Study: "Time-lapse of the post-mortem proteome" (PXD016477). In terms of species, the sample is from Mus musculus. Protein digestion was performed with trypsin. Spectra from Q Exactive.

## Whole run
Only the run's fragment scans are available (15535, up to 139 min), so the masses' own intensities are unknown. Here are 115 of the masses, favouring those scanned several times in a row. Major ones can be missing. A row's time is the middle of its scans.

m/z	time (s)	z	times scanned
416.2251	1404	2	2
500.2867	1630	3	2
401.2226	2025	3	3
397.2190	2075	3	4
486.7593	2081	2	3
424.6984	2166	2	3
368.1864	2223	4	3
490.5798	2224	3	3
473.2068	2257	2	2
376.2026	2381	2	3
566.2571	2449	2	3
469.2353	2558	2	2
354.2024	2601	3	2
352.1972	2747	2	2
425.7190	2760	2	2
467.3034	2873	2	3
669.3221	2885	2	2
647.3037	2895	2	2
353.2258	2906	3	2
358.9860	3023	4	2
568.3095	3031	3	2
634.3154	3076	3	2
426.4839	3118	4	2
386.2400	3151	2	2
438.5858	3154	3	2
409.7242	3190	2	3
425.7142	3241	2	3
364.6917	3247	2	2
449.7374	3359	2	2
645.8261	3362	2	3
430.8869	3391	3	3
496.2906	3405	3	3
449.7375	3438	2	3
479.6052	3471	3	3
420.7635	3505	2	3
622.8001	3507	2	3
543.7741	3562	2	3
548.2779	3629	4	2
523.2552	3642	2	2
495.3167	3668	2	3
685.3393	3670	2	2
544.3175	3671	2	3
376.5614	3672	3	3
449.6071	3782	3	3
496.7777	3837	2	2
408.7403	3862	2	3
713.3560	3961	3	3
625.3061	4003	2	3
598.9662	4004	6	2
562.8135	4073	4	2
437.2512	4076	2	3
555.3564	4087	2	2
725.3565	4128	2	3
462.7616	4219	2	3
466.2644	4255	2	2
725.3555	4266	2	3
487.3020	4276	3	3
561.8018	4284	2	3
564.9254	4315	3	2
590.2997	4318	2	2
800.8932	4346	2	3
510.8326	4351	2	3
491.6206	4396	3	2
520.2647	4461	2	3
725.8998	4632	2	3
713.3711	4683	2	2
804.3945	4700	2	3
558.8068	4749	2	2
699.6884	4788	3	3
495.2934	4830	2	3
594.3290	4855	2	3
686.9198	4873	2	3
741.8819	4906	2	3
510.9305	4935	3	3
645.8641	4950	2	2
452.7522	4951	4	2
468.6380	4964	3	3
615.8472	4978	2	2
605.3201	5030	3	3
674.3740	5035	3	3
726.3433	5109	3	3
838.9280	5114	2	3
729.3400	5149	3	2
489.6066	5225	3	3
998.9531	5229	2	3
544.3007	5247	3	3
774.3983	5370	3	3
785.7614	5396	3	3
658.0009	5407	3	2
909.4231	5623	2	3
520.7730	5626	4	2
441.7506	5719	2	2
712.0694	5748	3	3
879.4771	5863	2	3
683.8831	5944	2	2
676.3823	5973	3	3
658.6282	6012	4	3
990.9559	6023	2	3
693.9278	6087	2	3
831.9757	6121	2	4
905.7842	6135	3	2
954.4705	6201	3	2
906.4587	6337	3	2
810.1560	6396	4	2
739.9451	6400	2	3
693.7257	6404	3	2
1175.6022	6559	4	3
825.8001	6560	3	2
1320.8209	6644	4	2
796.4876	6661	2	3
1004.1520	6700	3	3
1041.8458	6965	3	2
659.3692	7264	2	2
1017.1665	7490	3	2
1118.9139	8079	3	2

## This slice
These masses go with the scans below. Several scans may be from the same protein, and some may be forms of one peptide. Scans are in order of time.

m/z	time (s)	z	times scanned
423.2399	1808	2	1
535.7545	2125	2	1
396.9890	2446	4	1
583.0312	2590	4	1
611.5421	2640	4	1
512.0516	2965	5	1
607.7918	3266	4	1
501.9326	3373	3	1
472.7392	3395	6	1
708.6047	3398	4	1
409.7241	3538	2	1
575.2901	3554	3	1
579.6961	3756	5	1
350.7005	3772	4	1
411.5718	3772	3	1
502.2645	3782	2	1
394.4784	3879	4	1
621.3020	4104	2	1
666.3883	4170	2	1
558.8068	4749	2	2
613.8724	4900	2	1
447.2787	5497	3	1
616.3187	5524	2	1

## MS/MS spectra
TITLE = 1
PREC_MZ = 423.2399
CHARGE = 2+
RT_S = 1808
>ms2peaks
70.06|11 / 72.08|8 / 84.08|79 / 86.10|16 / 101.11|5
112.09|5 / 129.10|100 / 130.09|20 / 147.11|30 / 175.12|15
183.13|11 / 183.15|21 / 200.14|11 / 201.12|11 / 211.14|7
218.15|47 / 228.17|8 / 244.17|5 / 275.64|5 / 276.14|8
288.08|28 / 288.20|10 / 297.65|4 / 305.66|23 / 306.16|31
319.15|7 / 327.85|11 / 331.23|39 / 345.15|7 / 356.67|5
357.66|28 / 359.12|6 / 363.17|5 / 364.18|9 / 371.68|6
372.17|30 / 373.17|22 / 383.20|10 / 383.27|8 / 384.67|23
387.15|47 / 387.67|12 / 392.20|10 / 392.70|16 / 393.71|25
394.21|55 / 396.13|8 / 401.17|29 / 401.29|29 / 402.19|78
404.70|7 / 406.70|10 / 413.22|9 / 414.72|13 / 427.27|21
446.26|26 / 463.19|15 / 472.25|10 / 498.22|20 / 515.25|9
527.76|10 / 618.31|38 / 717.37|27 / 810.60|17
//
Fragment annotation: 147.11 [y1], 218.15 [y2], 331.23 [y3], 446.26 [y4], 618.31 [y6], 717.37 [y7], 228.17 [b2], 515.25 [b5], 129.10 [y1-H2O], 130.09 [y1-NH3], 200.14 [y2-H2O], 201.12 [y2-NH3], 211.14 [b2-NH3], 498.22 [b5-NH3], 306.16 [b6-NH3++], 101.11 [a1], 414.72 [prec-NH3++], 288.08 [internal GDD], 387.15 [internal VGDD], 401.17 [internal GDDI], 72.08 [imm(V)], 84.08 [imm(K-NH3)], 86.10 [imm(L/I)]
Likeliest peptide: KVGDDIAK [0.99]

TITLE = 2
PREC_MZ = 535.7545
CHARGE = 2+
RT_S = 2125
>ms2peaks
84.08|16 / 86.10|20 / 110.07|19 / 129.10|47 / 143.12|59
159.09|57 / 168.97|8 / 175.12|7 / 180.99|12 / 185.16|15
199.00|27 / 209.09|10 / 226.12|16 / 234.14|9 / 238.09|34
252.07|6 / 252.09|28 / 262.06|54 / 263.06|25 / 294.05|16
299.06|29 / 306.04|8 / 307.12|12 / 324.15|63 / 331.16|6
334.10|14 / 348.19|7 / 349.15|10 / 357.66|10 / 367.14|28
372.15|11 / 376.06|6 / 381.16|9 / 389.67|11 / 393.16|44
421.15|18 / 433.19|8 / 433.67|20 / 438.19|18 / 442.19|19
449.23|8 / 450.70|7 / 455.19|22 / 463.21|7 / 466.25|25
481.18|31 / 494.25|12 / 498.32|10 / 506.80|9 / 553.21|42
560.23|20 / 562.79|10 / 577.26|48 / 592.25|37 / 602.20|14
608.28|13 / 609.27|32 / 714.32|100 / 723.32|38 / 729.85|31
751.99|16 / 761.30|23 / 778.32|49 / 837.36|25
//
Fragment annotation: 234.14 [y2], 348.19 [y3], 463.21 [y4], 577.26 [y5], 714.32 [y6], 357.66 [y6++], 450.70 [y7++], 494.25 [b4], 608.28 [b5], 723.32 [b6], 837.36 [b7], 331.16 [y3-NH3], 560.23 [y5-NH3], 349.15 [y6-NH3++], 442.19 [y7-NH3++], 143.12 [a2], 466.25 [a4], 367.14 [internal HND], 438.19 [internal WHN], 481.18 [internal HNDN], 553.21 [internal WHND], 84.08 [imm(K-NH3)], 86.10 [imm(L/I)], 110.07 [imm(H)], 159.09 [imm(W)]
Likeliest peptide: GIWHNDNKS [0.99]

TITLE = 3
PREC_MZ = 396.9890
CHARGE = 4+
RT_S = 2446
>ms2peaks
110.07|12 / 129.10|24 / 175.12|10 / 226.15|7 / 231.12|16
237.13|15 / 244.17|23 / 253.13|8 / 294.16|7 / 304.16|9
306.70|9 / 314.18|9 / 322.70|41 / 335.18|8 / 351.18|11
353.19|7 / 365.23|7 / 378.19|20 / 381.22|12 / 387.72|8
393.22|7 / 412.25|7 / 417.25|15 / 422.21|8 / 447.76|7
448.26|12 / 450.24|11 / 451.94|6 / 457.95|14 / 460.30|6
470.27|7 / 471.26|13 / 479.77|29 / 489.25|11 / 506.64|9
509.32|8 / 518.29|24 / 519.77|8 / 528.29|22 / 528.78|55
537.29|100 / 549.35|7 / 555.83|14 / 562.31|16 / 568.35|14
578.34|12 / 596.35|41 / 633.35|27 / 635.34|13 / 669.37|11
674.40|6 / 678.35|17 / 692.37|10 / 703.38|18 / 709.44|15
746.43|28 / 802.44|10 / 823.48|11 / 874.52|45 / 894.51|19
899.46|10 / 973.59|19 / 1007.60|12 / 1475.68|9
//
Fragment annotation: 244.17 [y2], 381.22 [y3], 509.32 [y4], 596.35 [y5], 709.44 [y6], 823.48 [y7], 894.51 [y8], 447.76 [y8++], 1007.60 [y9], 568.35 [y10++], 457.95 [y12+++], 351.18 [b4], 450.24 [b5], 578.34 [b6], 129.10 [y1-H2O], 226.15 [y2-H2O], 674.40 [b7-NH3], 294.16 [internal GVH], 335.18 [internal SKH-H2O], 353.19 [internal SKH], 365.23 [internal HVK], 393.22 [internal GVHV], 110.07 [imm(H)]
Likeliest peptide: GGVHVKLANLSKHPK [0.99]

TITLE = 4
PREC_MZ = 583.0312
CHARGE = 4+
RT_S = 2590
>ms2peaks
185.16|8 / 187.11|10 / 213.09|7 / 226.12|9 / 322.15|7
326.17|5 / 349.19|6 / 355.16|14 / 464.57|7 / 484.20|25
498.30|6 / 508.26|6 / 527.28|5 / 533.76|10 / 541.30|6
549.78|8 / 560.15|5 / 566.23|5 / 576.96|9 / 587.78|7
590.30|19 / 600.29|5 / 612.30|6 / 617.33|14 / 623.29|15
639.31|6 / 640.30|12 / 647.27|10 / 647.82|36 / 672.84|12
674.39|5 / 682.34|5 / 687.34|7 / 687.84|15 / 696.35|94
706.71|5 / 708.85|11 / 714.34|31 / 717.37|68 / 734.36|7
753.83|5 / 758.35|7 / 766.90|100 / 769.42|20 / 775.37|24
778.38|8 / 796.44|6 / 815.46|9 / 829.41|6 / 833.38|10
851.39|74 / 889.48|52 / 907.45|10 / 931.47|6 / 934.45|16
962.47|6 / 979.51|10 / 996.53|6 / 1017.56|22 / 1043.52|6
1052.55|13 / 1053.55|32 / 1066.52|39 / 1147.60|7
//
Fragment annotation: 349.19 [y3], 600.29 [y5], 714.34 [y6], 851.39 [y7], 1066.52 [y9], 533.76 [y9++], 590.30 [y10++], 647.82 [y11++], 696.35 [y12++], 464.57 [y12+++], 775.37 [b6], 962.47 [y8-NH3], 639.31 [y11-NH3++], 687.34 [y12-H2O++], 687.84 [y12-NH3++], 623.29 [b10-H2O++], 326.17 [internal PDL], 355.16 [internal PQE], 484.20 [internal PQEE], 541.30 [internal PDLSK], 647.27 [internal PQEEY]
Likeliest peptide: YKPQEEYPDLSKHNNHMAK [0.99]

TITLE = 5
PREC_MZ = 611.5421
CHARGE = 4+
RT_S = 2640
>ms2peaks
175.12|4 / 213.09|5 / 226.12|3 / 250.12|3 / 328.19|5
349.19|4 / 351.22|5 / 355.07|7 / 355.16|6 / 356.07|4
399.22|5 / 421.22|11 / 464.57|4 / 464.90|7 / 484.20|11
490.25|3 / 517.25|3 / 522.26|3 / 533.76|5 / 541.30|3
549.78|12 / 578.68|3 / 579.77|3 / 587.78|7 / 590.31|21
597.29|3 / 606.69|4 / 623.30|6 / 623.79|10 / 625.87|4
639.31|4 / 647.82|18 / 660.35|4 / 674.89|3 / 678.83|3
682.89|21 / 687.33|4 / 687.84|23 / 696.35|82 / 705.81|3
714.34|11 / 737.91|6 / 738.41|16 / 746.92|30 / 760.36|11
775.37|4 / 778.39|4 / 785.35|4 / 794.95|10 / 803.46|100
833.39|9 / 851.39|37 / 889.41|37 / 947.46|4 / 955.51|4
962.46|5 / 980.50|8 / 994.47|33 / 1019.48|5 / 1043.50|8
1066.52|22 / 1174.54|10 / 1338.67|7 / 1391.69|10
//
Against scan 4, this peptide measures about 114.04 Da heavier. Recurring here: that scan's y6, y7, y9, y9++, y10++, y11++, y12++ and y12+++. Moved by the same mass: that scan's b6 to 889.41 (b7 here).
Fragment annotation: 349.19 [y3], 714.34 [y6], 851.39 [y7], 490.25 [y8++], 1066.52 [y9], 533.76 [y9++], 590.31 [y10++], 647.82 [y11++], 1391.69 [y12], 696.35 [y12++], 464.57 [y12+++], 1019.48 [y17++], 760.36 [b6], 889.41 [b7], 962.46 [y8-NH3], 639.31 [y11-NH3++], 687.33 [y12-H2O++], 687.84 [y12-NH3++], 833.39 [y14-H2O++], 250.12 [a2], 213.09 [internal PD], 226.12 [internal PQ], 355.16 [internal PQE], 484.20 [internal PQEE], 541.30 [internal PDLSK]
Likeliest peptide: NYKPQEEYPDLSKHNNHMAK [0.99]

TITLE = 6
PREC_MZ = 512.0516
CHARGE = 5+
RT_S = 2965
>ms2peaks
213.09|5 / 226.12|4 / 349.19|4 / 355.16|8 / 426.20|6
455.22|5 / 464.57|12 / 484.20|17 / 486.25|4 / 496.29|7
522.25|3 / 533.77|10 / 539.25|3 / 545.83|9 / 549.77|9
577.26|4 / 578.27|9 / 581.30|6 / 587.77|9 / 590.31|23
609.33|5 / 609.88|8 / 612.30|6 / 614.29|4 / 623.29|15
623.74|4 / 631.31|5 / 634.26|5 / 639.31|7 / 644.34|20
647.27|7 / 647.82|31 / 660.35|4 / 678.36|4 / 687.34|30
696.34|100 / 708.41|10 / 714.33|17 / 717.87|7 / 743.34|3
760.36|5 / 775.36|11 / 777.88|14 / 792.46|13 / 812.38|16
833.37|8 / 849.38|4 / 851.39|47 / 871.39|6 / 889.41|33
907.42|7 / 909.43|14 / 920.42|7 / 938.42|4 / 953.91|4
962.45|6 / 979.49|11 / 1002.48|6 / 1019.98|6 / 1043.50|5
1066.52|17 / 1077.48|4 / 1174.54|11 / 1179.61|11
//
Compared with scan 5, the neutral mass is about 113.08 Da heavier. The peaks in common include that scan's y6, y7, y9, y9++, y10++, y11++, y12++ and y12+++. Moved by the same mass: scan 5's b7 to 1002.48 (b8 here).
Fragment annotation: 349.19 [y3], 486.25 [y4], 714.33 [y6], 851.39 [y7], 426.20 [y7++], 979.49 [y8], 1066.52 [y9], 533.77 [y9++], 1179.61 [y10], 590.31 [y10++], 647.82 [y11++], 696.34 [y12++], 464.57 [y12+++], 777.88 [y13++], 1002.48 [b8], 962.45 [y8-NH3], 581.30 [y10-H2O++], 639.31 [y11-NH3++], 687.34 [y12-H2O++], 623.29 [b10-NH3++], 213.09 [internal PD], 226.12 [internal PQ], 355.16 [internal PQE], 484.20 [internal PQEE], 647.27 [internal PQEEY], 678.36 [internal PDLSKH]
Likeliest peptide: LNYKPQEEYPDLSKHNNHMAK [0.99]

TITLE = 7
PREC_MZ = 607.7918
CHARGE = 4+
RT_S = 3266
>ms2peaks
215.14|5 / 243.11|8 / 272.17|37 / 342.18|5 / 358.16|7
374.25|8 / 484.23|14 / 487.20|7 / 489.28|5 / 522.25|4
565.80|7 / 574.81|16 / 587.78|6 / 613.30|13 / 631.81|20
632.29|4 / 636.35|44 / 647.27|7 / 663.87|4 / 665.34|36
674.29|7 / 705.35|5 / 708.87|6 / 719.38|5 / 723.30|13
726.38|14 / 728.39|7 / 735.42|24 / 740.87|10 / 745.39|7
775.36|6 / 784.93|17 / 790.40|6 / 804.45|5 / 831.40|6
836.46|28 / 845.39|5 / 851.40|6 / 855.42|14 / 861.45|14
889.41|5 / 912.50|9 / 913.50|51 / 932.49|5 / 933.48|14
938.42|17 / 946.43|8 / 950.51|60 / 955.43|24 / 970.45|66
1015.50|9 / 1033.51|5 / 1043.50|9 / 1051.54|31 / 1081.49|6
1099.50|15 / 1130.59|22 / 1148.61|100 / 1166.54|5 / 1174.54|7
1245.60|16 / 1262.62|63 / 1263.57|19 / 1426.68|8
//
Relative to scan 6, this peptide measures about 128.08 Da lighter. Shifted by that mass, divided by the ion's charge: that scan's y4 to 358.16 (y3 here), y7 to 723.30 (y6 here), y8 to 851.40 (y7 here), y9 to 938.42 (y8 here), y12++ to 632.29 (y11++ here).
Fragment annotation: 358.16 [y3], 723.30 [y6], 851.40 [y7], 938.42 [y8], 1166.54 [y10], 1263.57 [y11], 632.29 [y11++], 1426.68 [y12], 955.43 [y16++], 1262.62 [b10], 631.81 [b10++], 1033.51 [y9-H2O], 946.43 [y16-H2O++], 726.38 [b6-H2O], 855.42 [b7-H2O], 1245.60 [b10-NH3], 970.45 [b16-NH3++], 647.27 [internal PQEEY]
Likeliest peptide: LNYKPQEEYPDLSKHNNHMA [0.60]

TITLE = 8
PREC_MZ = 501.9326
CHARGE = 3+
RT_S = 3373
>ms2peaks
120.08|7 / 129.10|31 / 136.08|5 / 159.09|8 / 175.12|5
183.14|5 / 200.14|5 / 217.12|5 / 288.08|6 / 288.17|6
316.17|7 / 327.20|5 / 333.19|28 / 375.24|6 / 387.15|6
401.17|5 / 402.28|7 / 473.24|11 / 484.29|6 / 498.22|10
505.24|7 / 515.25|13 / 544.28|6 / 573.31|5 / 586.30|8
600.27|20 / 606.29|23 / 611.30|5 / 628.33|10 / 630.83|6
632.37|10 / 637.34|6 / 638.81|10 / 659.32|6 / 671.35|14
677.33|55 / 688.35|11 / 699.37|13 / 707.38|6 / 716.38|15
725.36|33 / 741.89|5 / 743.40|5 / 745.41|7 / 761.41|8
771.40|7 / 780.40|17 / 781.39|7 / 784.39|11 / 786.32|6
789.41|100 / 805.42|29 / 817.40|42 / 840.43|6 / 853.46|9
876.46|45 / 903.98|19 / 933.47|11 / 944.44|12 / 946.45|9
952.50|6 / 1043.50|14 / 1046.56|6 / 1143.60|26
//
Compared with scan 1, this peptide measures about 658.31 Da heavier. The peaks in common include scan 1's b5. Shifted by that mass: scan 1's y1 to 805.42 (y7 here), y2 to 876.46 (y8 here).
Fragment annotation: 333.19 [y2], 505.24 [y4], 606.29 [y5], 677.33 [y6], 805.42 [y7], 876.46 [y8], 638.81 [y12++], 688.35 [y13++], 515.25 [b5], 628.33 [b6], 699.37 [b7], 586.30 [b12++], 129.10 [y1-H2O], 316.17 [y2-NH3], 659.32 [y6-H2O], 544.28 [y10-NH3++], 498.22 [b5-NH3], 611.30 [b6-NH3], 288.08 [internal GDD], 387.15 [internal VGDD], 401.17 [internal GDDI], 159.09 [imm(W)]
Likeliest peptide: KVGDDIAKATGDWK [0.99]

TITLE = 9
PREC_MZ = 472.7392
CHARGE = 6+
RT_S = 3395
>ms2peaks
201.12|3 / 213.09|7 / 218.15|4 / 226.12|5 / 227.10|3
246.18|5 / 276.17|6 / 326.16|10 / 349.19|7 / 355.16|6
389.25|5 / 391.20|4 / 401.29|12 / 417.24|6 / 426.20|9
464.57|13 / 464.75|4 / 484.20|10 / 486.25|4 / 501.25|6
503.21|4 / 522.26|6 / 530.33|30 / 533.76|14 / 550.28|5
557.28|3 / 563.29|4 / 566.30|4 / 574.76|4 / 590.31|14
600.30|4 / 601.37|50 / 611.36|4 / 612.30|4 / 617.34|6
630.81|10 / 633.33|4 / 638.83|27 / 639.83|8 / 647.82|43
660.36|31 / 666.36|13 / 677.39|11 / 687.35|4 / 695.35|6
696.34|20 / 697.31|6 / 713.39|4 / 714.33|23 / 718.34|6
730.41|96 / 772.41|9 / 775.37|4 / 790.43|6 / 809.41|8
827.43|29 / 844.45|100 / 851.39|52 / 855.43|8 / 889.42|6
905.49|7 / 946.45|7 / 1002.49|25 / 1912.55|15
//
Relative to scan 6, the neutral mass is about 275.17 Da heavier. Shared peaks include scan 6's y6, y7, y7++, y9++, y10++, y11++, y12++ and y12+++.
Fragment annotation: 218.15 [y2], 349.19 [y3], 486.25 [y4], 600.30 [y5], 714.33 [y6], 851.39 [y7], 426.20 [y7++], 533.76 [y9++], 590.31 [y10++], 647.82 [y11++], 696.34 [y12++], 464.57 [y12+++], 276.17 [b2], 389.25 [b3], 666.36 [b5], 201.12 [y2-NH3], 697.31 [y6-NH3], 687.35 [y12-H2O++], 566.30 [b9-NH3++], 630.81 [b10-NH3++], 355.16 [internal PQE], 391.20 [internal LNY], 484.20 [internal PQEE], 503.21 [internal HNNH]
Likeliest peptide: FKLNYKPQEEYPDLSKHNNHMAK [0.99]

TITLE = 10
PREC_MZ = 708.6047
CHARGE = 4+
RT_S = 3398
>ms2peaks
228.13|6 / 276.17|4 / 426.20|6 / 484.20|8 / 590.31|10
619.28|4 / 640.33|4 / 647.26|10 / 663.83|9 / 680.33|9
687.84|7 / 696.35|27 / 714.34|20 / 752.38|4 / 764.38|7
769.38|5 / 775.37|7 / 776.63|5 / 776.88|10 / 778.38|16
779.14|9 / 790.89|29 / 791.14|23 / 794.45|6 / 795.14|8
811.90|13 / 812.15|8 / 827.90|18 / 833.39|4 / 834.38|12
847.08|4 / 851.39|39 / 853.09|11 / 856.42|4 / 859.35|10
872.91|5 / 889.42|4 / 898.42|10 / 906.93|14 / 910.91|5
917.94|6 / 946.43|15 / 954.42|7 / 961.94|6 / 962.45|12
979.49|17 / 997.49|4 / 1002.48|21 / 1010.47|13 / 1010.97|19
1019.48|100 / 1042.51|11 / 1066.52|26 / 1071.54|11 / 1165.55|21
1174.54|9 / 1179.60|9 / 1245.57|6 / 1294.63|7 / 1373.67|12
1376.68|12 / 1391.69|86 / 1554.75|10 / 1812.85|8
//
Same neutral mass as scan 9, at another charge and at about the same time. Shared peaks include that scan's b2, y6, y7, y7++, y10++ and y12++.
Fragment annotation: 714.34 [y6], 851.39 [y7], 426.20 [y7++], 979.49 [y8], 1066.52 [y9], 1179.60 [y10], 590.31 [y10++], 1294.63 [y11], 1391.69 [y12], 696.35 [y12++], 1554.75 [y13], 1812.85 [y15], 906.93 [y15++], 1019.48 [y17++], 276.17 [b2], 794.45 [b6], 834.38 [y7-NH3], 962.45 [y8-NH3], 1373.67 [y12-H2O], 687.84 [y12-NH3++], 833.39 [y14-H2O++], 898.42 [y15-NH3++], 961.94 [y16-H2O++], 1010.47 [y17-H2O++], 1010.97 [y17-NH3++], 917.94 [b15-H2O++], 228.13 [internal LN], 484.20 [internal PQEE]
Likeliest peptide: FKLNYKPQEEYPDLSKHNNHMAK [0.99]

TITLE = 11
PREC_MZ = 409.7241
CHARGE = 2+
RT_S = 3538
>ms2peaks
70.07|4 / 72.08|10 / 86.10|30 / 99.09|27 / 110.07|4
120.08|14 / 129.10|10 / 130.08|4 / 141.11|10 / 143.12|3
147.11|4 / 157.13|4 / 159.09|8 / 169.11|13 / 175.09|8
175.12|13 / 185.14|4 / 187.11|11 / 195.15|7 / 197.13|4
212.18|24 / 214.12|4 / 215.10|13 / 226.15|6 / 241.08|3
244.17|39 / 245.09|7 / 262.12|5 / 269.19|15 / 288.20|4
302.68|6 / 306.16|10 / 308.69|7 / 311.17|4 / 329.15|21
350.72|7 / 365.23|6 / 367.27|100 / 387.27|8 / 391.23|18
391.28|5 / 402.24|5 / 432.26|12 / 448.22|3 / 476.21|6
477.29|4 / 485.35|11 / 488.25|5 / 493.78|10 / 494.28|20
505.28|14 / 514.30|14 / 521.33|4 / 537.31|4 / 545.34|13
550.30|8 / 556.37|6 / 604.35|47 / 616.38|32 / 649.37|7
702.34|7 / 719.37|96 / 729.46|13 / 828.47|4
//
Fragment annotation: 147.11 [y1], 244.17 [y2], 391.23 [y3], 505.28 [y4], 604.35 [y5], 302.68 [y5++], 719.37 [y6], 215.10 [b2], 129.10 [y1-H2O], 130.08 [y1-NH3], 226.15 [y2-H2O], 488.25 [y4-NH3], 702.34 [y6-NH3], 187.11 [a2], 329.15 [internal DVN], 476.21 [internal DVNF], 70.07 [imm(P)], 72.08 [imm(V)], 120.08 [imm(F)]
Likeliest peptide: VDVNFPK [0.99]

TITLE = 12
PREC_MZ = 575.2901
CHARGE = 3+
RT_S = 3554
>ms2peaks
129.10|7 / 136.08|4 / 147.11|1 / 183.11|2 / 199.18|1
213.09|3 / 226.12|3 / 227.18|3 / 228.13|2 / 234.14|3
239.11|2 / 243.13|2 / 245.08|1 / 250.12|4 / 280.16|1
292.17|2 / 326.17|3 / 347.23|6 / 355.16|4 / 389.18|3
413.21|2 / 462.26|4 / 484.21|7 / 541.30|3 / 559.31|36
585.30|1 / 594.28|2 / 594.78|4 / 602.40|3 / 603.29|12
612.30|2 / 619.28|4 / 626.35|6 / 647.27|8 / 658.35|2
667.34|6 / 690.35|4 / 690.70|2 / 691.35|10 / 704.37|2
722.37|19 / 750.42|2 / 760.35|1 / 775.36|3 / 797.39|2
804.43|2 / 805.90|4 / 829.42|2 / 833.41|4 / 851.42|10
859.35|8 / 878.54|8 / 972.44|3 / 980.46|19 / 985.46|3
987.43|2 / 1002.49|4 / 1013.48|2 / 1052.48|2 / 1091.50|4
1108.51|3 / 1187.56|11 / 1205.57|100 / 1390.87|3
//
Compared with scan 6, the neutral mass is about 832.37 Da lighter. Recurring here: that scan's b8. Moved by the same mass, divided by the ion's charge: scan 6's y8 to 147.11 (y1 here), y9 to 234.14 (y2 here), y10 to 347.23 (y3 here), y12++ to 280.16 (y5++ here).
Fragment annotation: 147.11 [y1], 234.14 [y2], 347.23 [y3], 462.26 [y4], 559.31 [y5], 280.16 [y5++], 722.37 [y6], 851.42 [y7], 980.46 [y8], 1108.51 [y9], 1205.57 [y10], 603.29 [y10++], 667.34 [y11++], 805.90 [y13++], 228.13 [b2], 1002.49 [b8], 129.10 [y1-H2O], 541.30 [y5-H2O], 833.41 [y7-H2O], 1091.50 [y9-NH3], 1187.56 [y10-H2O], 594.28 [y10-H2O++], 594.78 [y10-NH3++], 985.46 [b8-NH3], 213.09 [internal PD], 226.12 [internal PQ], 292.17 [internal YK], 326.17 [internal PDL], 355.16 [internal PQE], 413.21 [internal PDLS], 484.21 [internal PQEE], 647.27 [internal PQEEY], 136.08 [imm(Y)]
Likeliest peptide: LNYKPQEEYPDLSK [0.99]

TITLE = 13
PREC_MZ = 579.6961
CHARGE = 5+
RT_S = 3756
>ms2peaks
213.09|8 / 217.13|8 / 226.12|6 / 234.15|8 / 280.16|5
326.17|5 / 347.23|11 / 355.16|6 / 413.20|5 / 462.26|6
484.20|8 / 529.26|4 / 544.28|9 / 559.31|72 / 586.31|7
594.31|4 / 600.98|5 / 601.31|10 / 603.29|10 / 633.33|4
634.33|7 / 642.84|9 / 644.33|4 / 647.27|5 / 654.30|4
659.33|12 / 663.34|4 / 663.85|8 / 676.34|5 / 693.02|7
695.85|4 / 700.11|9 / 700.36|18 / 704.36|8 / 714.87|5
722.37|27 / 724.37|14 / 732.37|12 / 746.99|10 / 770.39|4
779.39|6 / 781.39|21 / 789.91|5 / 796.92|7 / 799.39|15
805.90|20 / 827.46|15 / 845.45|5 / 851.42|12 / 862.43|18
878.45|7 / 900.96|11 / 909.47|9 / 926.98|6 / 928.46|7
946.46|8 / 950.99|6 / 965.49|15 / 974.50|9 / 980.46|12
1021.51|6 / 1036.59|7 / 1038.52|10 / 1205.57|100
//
Against scan 12, this peptide measures about 1170.60 Da heavier. Recurring here: that scan's y5, y5++, y6, y7, y8, y10, y10++ and y13++.
Fragment annotation: 234.15 [y2], 347.23 [y3], 462.26 [y4], 559.31 [y5], 280.16 [y5++], 722.37 [y6], 851.42 [y7], 980.46 [y8], 1205.57 [y10], 603.29 [y10++], 805.90 [y13++], 862.43 [y14++], 654.30 [b6], 586.31 [b10++], 642.84 [b11++], 781.39 [b13++], 845.45 [b14++], 779.39 [b19+++], 704.36 [y6-H2O], 634.33 [b11-NH3++], 217.13 [a2], 724.37 [prec++++], 965.49 [prec+++], 213.09 [internal PD], 226.12 [internal PQ], 326.17 [internal PDL], 355.16 [internal PQE], 413.20 [internal PDLS], 484.20 [internal PQEE], 647.27 [internal PQEEY]
Likeliest peptide: PFGNTHNKFKLNYKPQEEYPDLSK [0.99]

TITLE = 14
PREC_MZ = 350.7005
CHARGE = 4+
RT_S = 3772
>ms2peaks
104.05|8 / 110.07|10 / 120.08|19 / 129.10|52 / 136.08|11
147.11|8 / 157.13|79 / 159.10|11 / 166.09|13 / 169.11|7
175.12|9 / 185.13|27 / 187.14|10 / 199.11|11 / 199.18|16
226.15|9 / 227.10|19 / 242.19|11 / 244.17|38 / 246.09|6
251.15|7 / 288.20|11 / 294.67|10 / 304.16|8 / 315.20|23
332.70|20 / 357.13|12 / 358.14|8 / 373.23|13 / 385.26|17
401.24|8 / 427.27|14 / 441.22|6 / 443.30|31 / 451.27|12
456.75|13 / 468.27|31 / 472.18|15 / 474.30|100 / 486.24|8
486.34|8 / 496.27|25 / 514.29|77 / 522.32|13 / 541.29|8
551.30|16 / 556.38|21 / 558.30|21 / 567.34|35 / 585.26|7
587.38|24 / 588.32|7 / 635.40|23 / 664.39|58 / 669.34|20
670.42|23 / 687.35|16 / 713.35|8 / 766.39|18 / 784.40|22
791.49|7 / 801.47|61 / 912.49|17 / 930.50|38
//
Fragment annotation: 147.11 [y1], 244.17 [y2], 315.20 [y3], 443.30 [y4], 556.38 [y5], 670.42 [y6], 801.47 [y7], 401.24 [y7++], 514.29 [y9++], 242.19 [b2], 373.23 [b3], 129.10 [y1-H2O], 226.15 [y2-H2O], 912.49 [y8-H2O], 456.75 [y8-H2O++], 358.14 [internal MPE], 427.27 [internal NIKA], 472.18 [internal PEMN], 486.24 [internal KMPE], 104.05 [imm(M)]
Likeliest peptide: LKMPEMNIKAPK [0.99]

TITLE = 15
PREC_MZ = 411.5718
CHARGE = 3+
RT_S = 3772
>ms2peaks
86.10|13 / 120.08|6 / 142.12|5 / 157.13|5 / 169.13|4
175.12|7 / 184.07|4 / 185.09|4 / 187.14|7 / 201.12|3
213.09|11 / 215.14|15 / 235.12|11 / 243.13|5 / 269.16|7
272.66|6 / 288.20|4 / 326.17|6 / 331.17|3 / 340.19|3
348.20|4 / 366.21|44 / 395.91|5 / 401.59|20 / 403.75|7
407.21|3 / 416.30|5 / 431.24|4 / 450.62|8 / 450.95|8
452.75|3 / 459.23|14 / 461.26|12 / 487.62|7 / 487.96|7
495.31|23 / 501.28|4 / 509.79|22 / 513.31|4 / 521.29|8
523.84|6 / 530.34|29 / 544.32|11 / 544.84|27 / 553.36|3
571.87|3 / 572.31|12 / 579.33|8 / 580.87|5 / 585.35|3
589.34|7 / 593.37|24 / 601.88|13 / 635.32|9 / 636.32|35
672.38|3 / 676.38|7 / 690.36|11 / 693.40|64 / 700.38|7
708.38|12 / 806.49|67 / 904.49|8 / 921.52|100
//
Fragment annotation: 175.12 [y1], 288.20 [y2], 416.30 [y3], 530.34 [y4], 693.40 [y5], 806.49 [y6], 403.75 [y6++], 921.52 [y7], 461.26 [y7++], 509.79 [y8++], 340.19 [y8+++], 215.14 [b2], 513.31 [y4-NH3], 676.38 [y5-NH3], 904.49 [y7-NH3], 452.75 [y7-NH3++], 501.28 [y8-NH3++], 187.14 [a2], 185.09 [internal PD-CO], 213.09 [internal PD], 326.17 [internal PDL], 86.10 [imm(L/I)]
Likeliest peptide: LTPDLYNKLR [0.99]

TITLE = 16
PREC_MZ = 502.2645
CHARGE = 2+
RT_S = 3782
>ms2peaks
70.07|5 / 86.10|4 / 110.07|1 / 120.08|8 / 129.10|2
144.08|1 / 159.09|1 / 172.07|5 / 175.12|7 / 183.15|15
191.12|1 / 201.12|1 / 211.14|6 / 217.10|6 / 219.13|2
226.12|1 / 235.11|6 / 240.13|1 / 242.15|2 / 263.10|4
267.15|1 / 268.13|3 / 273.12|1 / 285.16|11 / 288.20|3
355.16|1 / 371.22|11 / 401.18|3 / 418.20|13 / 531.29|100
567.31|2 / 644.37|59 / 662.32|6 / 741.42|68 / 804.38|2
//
Fragment annotation: 175.12 [y1], 418.20 [y3], 531.29 [y4], 644.37 [y5], 741.42 [y6], 371.22 [y6++], 263.10 [b2], 273.12 [y2-NH3], 401.18 [y3-NH3], 235.11 [a2], 183.15 [internal PI-CO], 211.14 [internal PI], 242.15 [internal IQ], 567.31 [internal PIIQD], 70.07 [imm(P)], 86.10 [imm(L/I)], 120.08 [imm(F)]
Likeliest peptide: FDPIIQDR [0.99]

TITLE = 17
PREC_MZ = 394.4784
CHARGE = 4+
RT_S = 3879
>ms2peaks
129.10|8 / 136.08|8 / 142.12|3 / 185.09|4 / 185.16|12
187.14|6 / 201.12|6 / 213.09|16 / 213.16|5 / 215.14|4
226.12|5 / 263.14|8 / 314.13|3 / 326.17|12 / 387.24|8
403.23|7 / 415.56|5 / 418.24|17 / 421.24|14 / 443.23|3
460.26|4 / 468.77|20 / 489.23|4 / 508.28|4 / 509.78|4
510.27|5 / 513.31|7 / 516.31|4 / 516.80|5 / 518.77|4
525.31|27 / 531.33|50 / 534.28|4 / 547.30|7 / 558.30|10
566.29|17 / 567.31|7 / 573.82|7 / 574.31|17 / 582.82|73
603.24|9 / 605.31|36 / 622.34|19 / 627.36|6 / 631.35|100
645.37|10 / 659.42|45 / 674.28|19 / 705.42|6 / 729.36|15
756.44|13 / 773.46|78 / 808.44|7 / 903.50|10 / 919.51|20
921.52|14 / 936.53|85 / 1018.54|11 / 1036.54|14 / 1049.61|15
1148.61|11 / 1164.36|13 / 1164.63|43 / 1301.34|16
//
Fragment annotation: 418.24 [y3], 531.33 [y4], 659.42 [y5], 773.46 [y6], 387.24 [y6++], 936.53 [y7], 468.77 [y7++], 1049.61 [y8], 525.31 [y8++], 1164.63 [y9], 582.82 [y9++], 631.35 [y10++], 421.24 [y10+++], 213.16 [b2], 129.10 [y1-H2O], 513.31 [y4-H2O], 756.44 [y6-NH3], 460.26 [y7-NH3++], 516.31 [y8-H2O++], 516.80 [y8-NH3++], 573.82 [y9-H2O++], 574.31 [y9-NH3++], 622.34 [y10-H2O++], 508.28 [b5-H2O], 185.16 [a2], 185.09 [internal PD-CO], 187.14 [internal LT-CO], 213.09 [internal PD], 215.14 [internal LT], 314.13 [internal TPD], 326.17 [internal PDL], 489.23 [internal PDLY], 136.08 [imm(Y)]
Likeliest peptide: VLTPDLYNKLRDK [0.99]

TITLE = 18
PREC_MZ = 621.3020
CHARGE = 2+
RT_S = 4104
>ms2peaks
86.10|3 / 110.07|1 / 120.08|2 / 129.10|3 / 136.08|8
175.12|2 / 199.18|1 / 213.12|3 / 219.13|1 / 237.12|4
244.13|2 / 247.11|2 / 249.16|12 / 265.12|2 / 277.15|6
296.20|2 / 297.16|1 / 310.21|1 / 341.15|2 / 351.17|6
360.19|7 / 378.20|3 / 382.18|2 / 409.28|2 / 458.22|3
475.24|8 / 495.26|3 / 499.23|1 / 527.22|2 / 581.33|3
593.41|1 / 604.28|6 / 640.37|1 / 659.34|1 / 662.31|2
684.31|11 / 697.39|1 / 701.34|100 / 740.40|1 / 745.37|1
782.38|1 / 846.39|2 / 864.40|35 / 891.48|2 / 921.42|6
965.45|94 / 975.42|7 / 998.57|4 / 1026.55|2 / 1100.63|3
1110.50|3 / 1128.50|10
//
Fragment annotation: 175.12 [y1], 475.24 [y3], 604.28 [y4], 701.34 [y5], 351.17 [y5++], 864.40 [y6], 965.45 [y7], 277.15 [b2], 378.20 [b3], 458.22 [y3-NH3], 684.31 [y5-NH3], 846.39 [y6-H2O], 1110.50 [y8-H2O], 360.19 [b3-H2O], 249.16 [a2], 237.12 [internal YT-CO], 247.11 [internal YT-H2O], 265.12 [internal YT], 341.15 [internal PEN], 527.22 [internal PENW], 86.10 [imm(L/I)], 136.08 [imm(Y)]
Likeliest peptide: LYTYPENWR [0.99]

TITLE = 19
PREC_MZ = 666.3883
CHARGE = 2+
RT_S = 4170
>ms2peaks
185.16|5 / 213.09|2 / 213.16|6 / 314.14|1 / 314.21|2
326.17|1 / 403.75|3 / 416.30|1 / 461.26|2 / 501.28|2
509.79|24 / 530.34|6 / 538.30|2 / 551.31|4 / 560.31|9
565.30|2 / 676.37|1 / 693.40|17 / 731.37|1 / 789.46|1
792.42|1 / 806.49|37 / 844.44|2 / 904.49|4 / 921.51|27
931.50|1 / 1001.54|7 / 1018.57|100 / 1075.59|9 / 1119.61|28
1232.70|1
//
Compared with scan 15, this peptide measures about 99.07 Da heavier. Recurring here: that scan's y3, y4, y5, y6, y6++, y7, y7++ and y8++. Shifted by that mass: that scan's b2 to 314.21 (b3 here).
Fragment annotation: 416.30 [y3], 530.34 [y4], 693.40 [y5], 806.49 [y6], 403.75 [y6++], 921.51 [y7], 461.26 [y7++], 1018.57 [y8], 509.79 [y8++], 1119.61 [y9], 560.31 [y9++], 1232.70 [y10], 213.16 [b2], 314.21 [b3], 676.37 [y5-NH3], 789.46 [y6-NH3], 904.49 [y7-NH3], 1001.54 [y8-NH3], 501.28 [y8-NH3++], 551.31 [y9-H2O++], 185.16 [a2], 213.09 [internal PD], 314.14 [internal TPD], 326.17 [internal PDL], 731.37 [internal PDLYNK]
Likeliest peptide: VLTPDLYNKLR [0.99]

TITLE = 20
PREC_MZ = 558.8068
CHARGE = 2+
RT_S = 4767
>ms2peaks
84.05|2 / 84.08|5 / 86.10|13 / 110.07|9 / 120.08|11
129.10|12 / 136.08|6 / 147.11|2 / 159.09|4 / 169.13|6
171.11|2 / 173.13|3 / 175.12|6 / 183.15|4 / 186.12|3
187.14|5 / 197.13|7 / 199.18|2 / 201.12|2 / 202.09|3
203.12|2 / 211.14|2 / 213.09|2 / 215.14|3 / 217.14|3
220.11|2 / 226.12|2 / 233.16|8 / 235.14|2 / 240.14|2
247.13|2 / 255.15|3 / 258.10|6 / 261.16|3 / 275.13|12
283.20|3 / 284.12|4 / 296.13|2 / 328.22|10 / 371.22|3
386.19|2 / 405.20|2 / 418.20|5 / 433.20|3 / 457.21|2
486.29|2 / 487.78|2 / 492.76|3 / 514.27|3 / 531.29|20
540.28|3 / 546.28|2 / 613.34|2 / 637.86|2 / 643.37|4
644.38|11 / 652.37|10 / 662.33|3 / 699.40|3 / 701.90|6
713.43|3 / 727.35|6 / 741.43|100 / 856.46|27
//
Relative to scan 16, this peptide measures about 113.08 Da heavier. Recurring here: that scan's y1, y3, y4, y5, y6 and y6++.
Fragment annotation: 175.12 [y1], 418.20 [y3], 531.29 [y4], 644.38 [y5], 741.43 [y6], 371.22 [y6++], 856.46 [y7], 261.16 [b2], 699.40 [b6], 514.27 [y4-NH3], 233.16 [a2], 183.15 [internal PI-CO], 211.14 [internal PI], 213.09 [internal DP], 86.10 [imm(L/I)], 120.08 [imm(F)]
Likeliest peptide: LFDPIIQDR [0.99]

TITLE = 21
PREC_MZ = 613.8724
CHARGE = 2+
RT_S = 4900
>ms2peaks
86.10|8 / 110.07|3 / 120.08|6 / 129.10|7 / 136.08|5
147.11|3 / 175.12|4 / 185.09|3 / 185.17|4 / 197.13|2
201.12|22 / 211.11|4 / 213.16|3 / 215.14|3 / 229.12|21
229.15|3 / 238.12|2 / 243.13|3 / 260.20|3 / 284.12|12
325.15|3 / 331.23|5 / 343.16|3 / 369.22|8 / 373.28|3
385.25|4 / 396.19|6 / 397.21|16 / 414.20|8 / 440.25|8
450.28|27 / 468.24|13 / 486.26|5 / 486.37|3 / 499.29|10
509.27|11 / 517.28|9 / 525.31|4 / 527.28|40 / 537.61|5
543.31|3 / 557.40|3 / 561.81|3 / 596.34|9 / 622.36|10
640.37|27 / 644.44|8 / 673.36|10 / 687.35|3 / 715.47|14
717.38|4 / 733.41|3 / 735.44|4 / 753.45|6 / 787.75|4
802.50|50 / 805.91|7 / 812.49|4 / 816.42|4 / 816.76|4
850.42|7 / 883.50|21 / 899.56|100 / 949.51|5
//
Fragment annotation: 147.11 [y1], 260.20 [y2], 373.28 [y3], 486.37 [y4], 557.40 [y5], 644.44 [y6], 715.47 [y7], 802.50 [y8], 899.56 [y9], 450.28 [y9++], 229.12 [b2], 129.10 [y1-H2O], 211.11 [b2-H2O], 201.12 [a2], 185.09 [internal PS], 197.13 [internal VP], 343.16 [internal PSAS], 385.25 [internal SALI], 414.20 [internal PSASA], 527.28 [internal PSASAL], 86.10 [imm(L/I)]
Likeliest peptide: EVVPSASALIIK [0.99]

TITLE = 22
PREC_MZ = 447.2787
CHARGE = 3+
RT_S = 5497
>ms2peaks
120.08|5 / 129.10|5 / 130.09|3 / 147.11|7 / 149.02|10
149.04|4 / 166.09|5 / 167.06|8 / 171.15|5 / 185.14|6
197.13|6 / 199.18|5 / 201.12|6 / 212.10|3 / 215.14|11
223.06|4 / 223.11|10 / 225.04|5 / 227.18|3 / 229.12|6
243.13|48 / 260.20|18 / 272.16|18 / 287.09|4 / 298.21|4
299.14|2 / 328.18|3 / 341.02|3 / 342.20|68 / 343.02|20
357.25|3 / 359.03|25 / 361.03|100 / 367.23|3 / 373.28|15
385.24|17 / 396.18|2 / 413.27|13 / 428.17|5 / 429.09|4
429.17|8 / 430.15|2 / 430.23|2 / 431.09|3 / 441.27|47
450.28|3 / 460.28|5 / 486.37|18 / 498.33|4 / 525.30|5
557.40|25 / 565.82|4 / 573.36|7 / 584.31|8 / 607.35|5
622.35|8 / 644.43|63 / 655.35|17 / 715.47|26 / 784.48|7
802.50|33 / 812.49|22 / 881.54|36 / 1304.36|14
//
Against scan 21, this peptide measures about 113.08 Da heavier. Recurring here: scan 21's y2, y3, y4, y5, y6, y7, y8 and y9++. Shifted by that mass: that scan's b2 to 342.20 (b3 here).
Fragment annotation: 147.11 [y1], 260.20 [y2], 373.28 [y3], 486.37 [y4], 557.40 [y5], 644.43 [y6], 715.47 [y7], 802.50 [y8], 450.28 [y9++], 243.13 [b2], 342.20 [b3], 441.27 [b4], 129.10 [y1-H2O], 130.09 [y1-NH3], 607.35 [b6-H2O], 215.14 [a2], 413.27 [a4], 197.13 [internal VP], 199.18 [internal LI-CO], 201.12 [internal EV-CO], 227.18 [internal LI], 229.12 [internal EV], 272.16 [internal SAL], 298.21 [internal ALI], 328.18 [internal EVV], 385.24 [internal SALI]
Likeliest peptide: IEVVPSASALIIK [0.99]

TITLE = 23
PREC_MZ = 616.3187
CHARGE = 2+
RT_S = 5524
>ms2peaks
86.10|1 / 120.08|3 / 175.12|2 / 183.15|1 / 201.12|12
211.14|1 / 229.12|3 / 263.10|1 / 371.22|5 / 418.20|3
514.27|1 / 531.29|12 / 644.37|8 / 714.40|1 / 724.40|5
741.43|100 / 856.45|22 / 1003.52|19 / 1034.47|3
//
Against scan 20, this peptide measures about 115.02 Da heavier. Shared peaks include scan 20's y1, y3, y4, y5, y6, y6++ and y7.
Fragment annotation: 175.12 [y1], 418.20 [y3], 531.29 [y4], 644.37 [y5], 741.43 [y6], 371.22 [y6++], 856.45 [y7], 1003.52 [y8], 229.12 [b2], 514.27 [y4-NH3], 724.40 [y6-NH3], 201.12 [a2], 183.15 [internal PI-CO], 211.14 [internal PI], 263.10 [internal FD], 86.10 [imm(L/I)], 120.08 [imm(F)]
Likeliest peptide: DLFDPIIQDR [0.99]

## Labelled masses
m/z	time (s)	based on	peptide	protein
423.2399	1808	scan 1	KVGDDIAK	Rpl12
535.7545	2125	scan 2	GIWHNDNKS	Ckm
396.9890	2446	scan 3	GGVHVKLANLSKHPK	Ckm
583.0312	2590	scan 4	YKPQEEYPDLSKHNNHMAK	Ckm
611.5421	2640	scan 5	NYKPQEEYPDLSKHNNHMAK	Ckm
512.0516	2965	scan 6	LNYKPQEEYPDLSKHNNHMAK	Ckm
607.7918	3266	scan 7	LNYKPQEEYPDLSKHNNHMA (uncertain)	Ckm, if the peptide is right
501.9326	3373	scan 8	KVGDDIAKATGDWK	Rpl12
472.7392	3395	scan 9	FKLNYKPQEEYPDLSKHNNHMAK	Ckm
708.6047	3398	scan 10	FKLNYKPQEEYPDLSKHNNHMAK	Ckm
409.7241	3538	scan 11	VDVNFPK	Ahnak
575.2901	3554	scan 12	LNYKPQEEYPDLSK	Ckm
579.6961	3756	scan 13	PFGNTHNKFKLNYKPQEEYPDLSK	Ckm
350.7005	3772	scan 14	LKMPEMNIKAPK	Ahnak
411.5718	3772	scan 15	LTPDLYNKLR	Ckm
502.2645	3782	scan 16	FDPIIQDR	Ckm
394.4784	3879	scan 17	VLTPDLYNKLRDK	Ckm
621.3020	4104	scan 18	LYTYPENWR	Eef1g
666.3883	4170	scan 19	VLTPDLYNKLR	Ckm
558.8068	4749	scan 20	LFDPIIQDR	Ckm
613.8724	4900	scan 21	EVVPSASALIIK	Rpl12
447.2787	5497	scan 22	IEVVPSASALIIK	Rpl12
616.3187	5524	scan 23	DLFDPIIQDR	Ckm

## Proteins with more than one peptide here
- Scans 1, 8, 21 and 22: 4 peptides of Large ribosomal subunit protein uL11 (Rpl12, P35979). These scans cover residues 41-54 and 71-83 of its 165 residues.
- Scans 2, 3, 4, 5, 6, 9, 10, 12, 13, 15, 16, 17, 19, 20 and 23: 14 peptides of Creatine kinase M-type (Ckm, P07310). These scans cover residues 2-45, 87-96, 216-224 and 293-307 of its 381 residues. Scan 7 may belong here too.
- Scans 11 and 14: 2 peptides of AHNAK nucleoprotein (Ahnak, E9Q616). These scans cover residues 933-944 and 5453-5459 of its 5656 residues.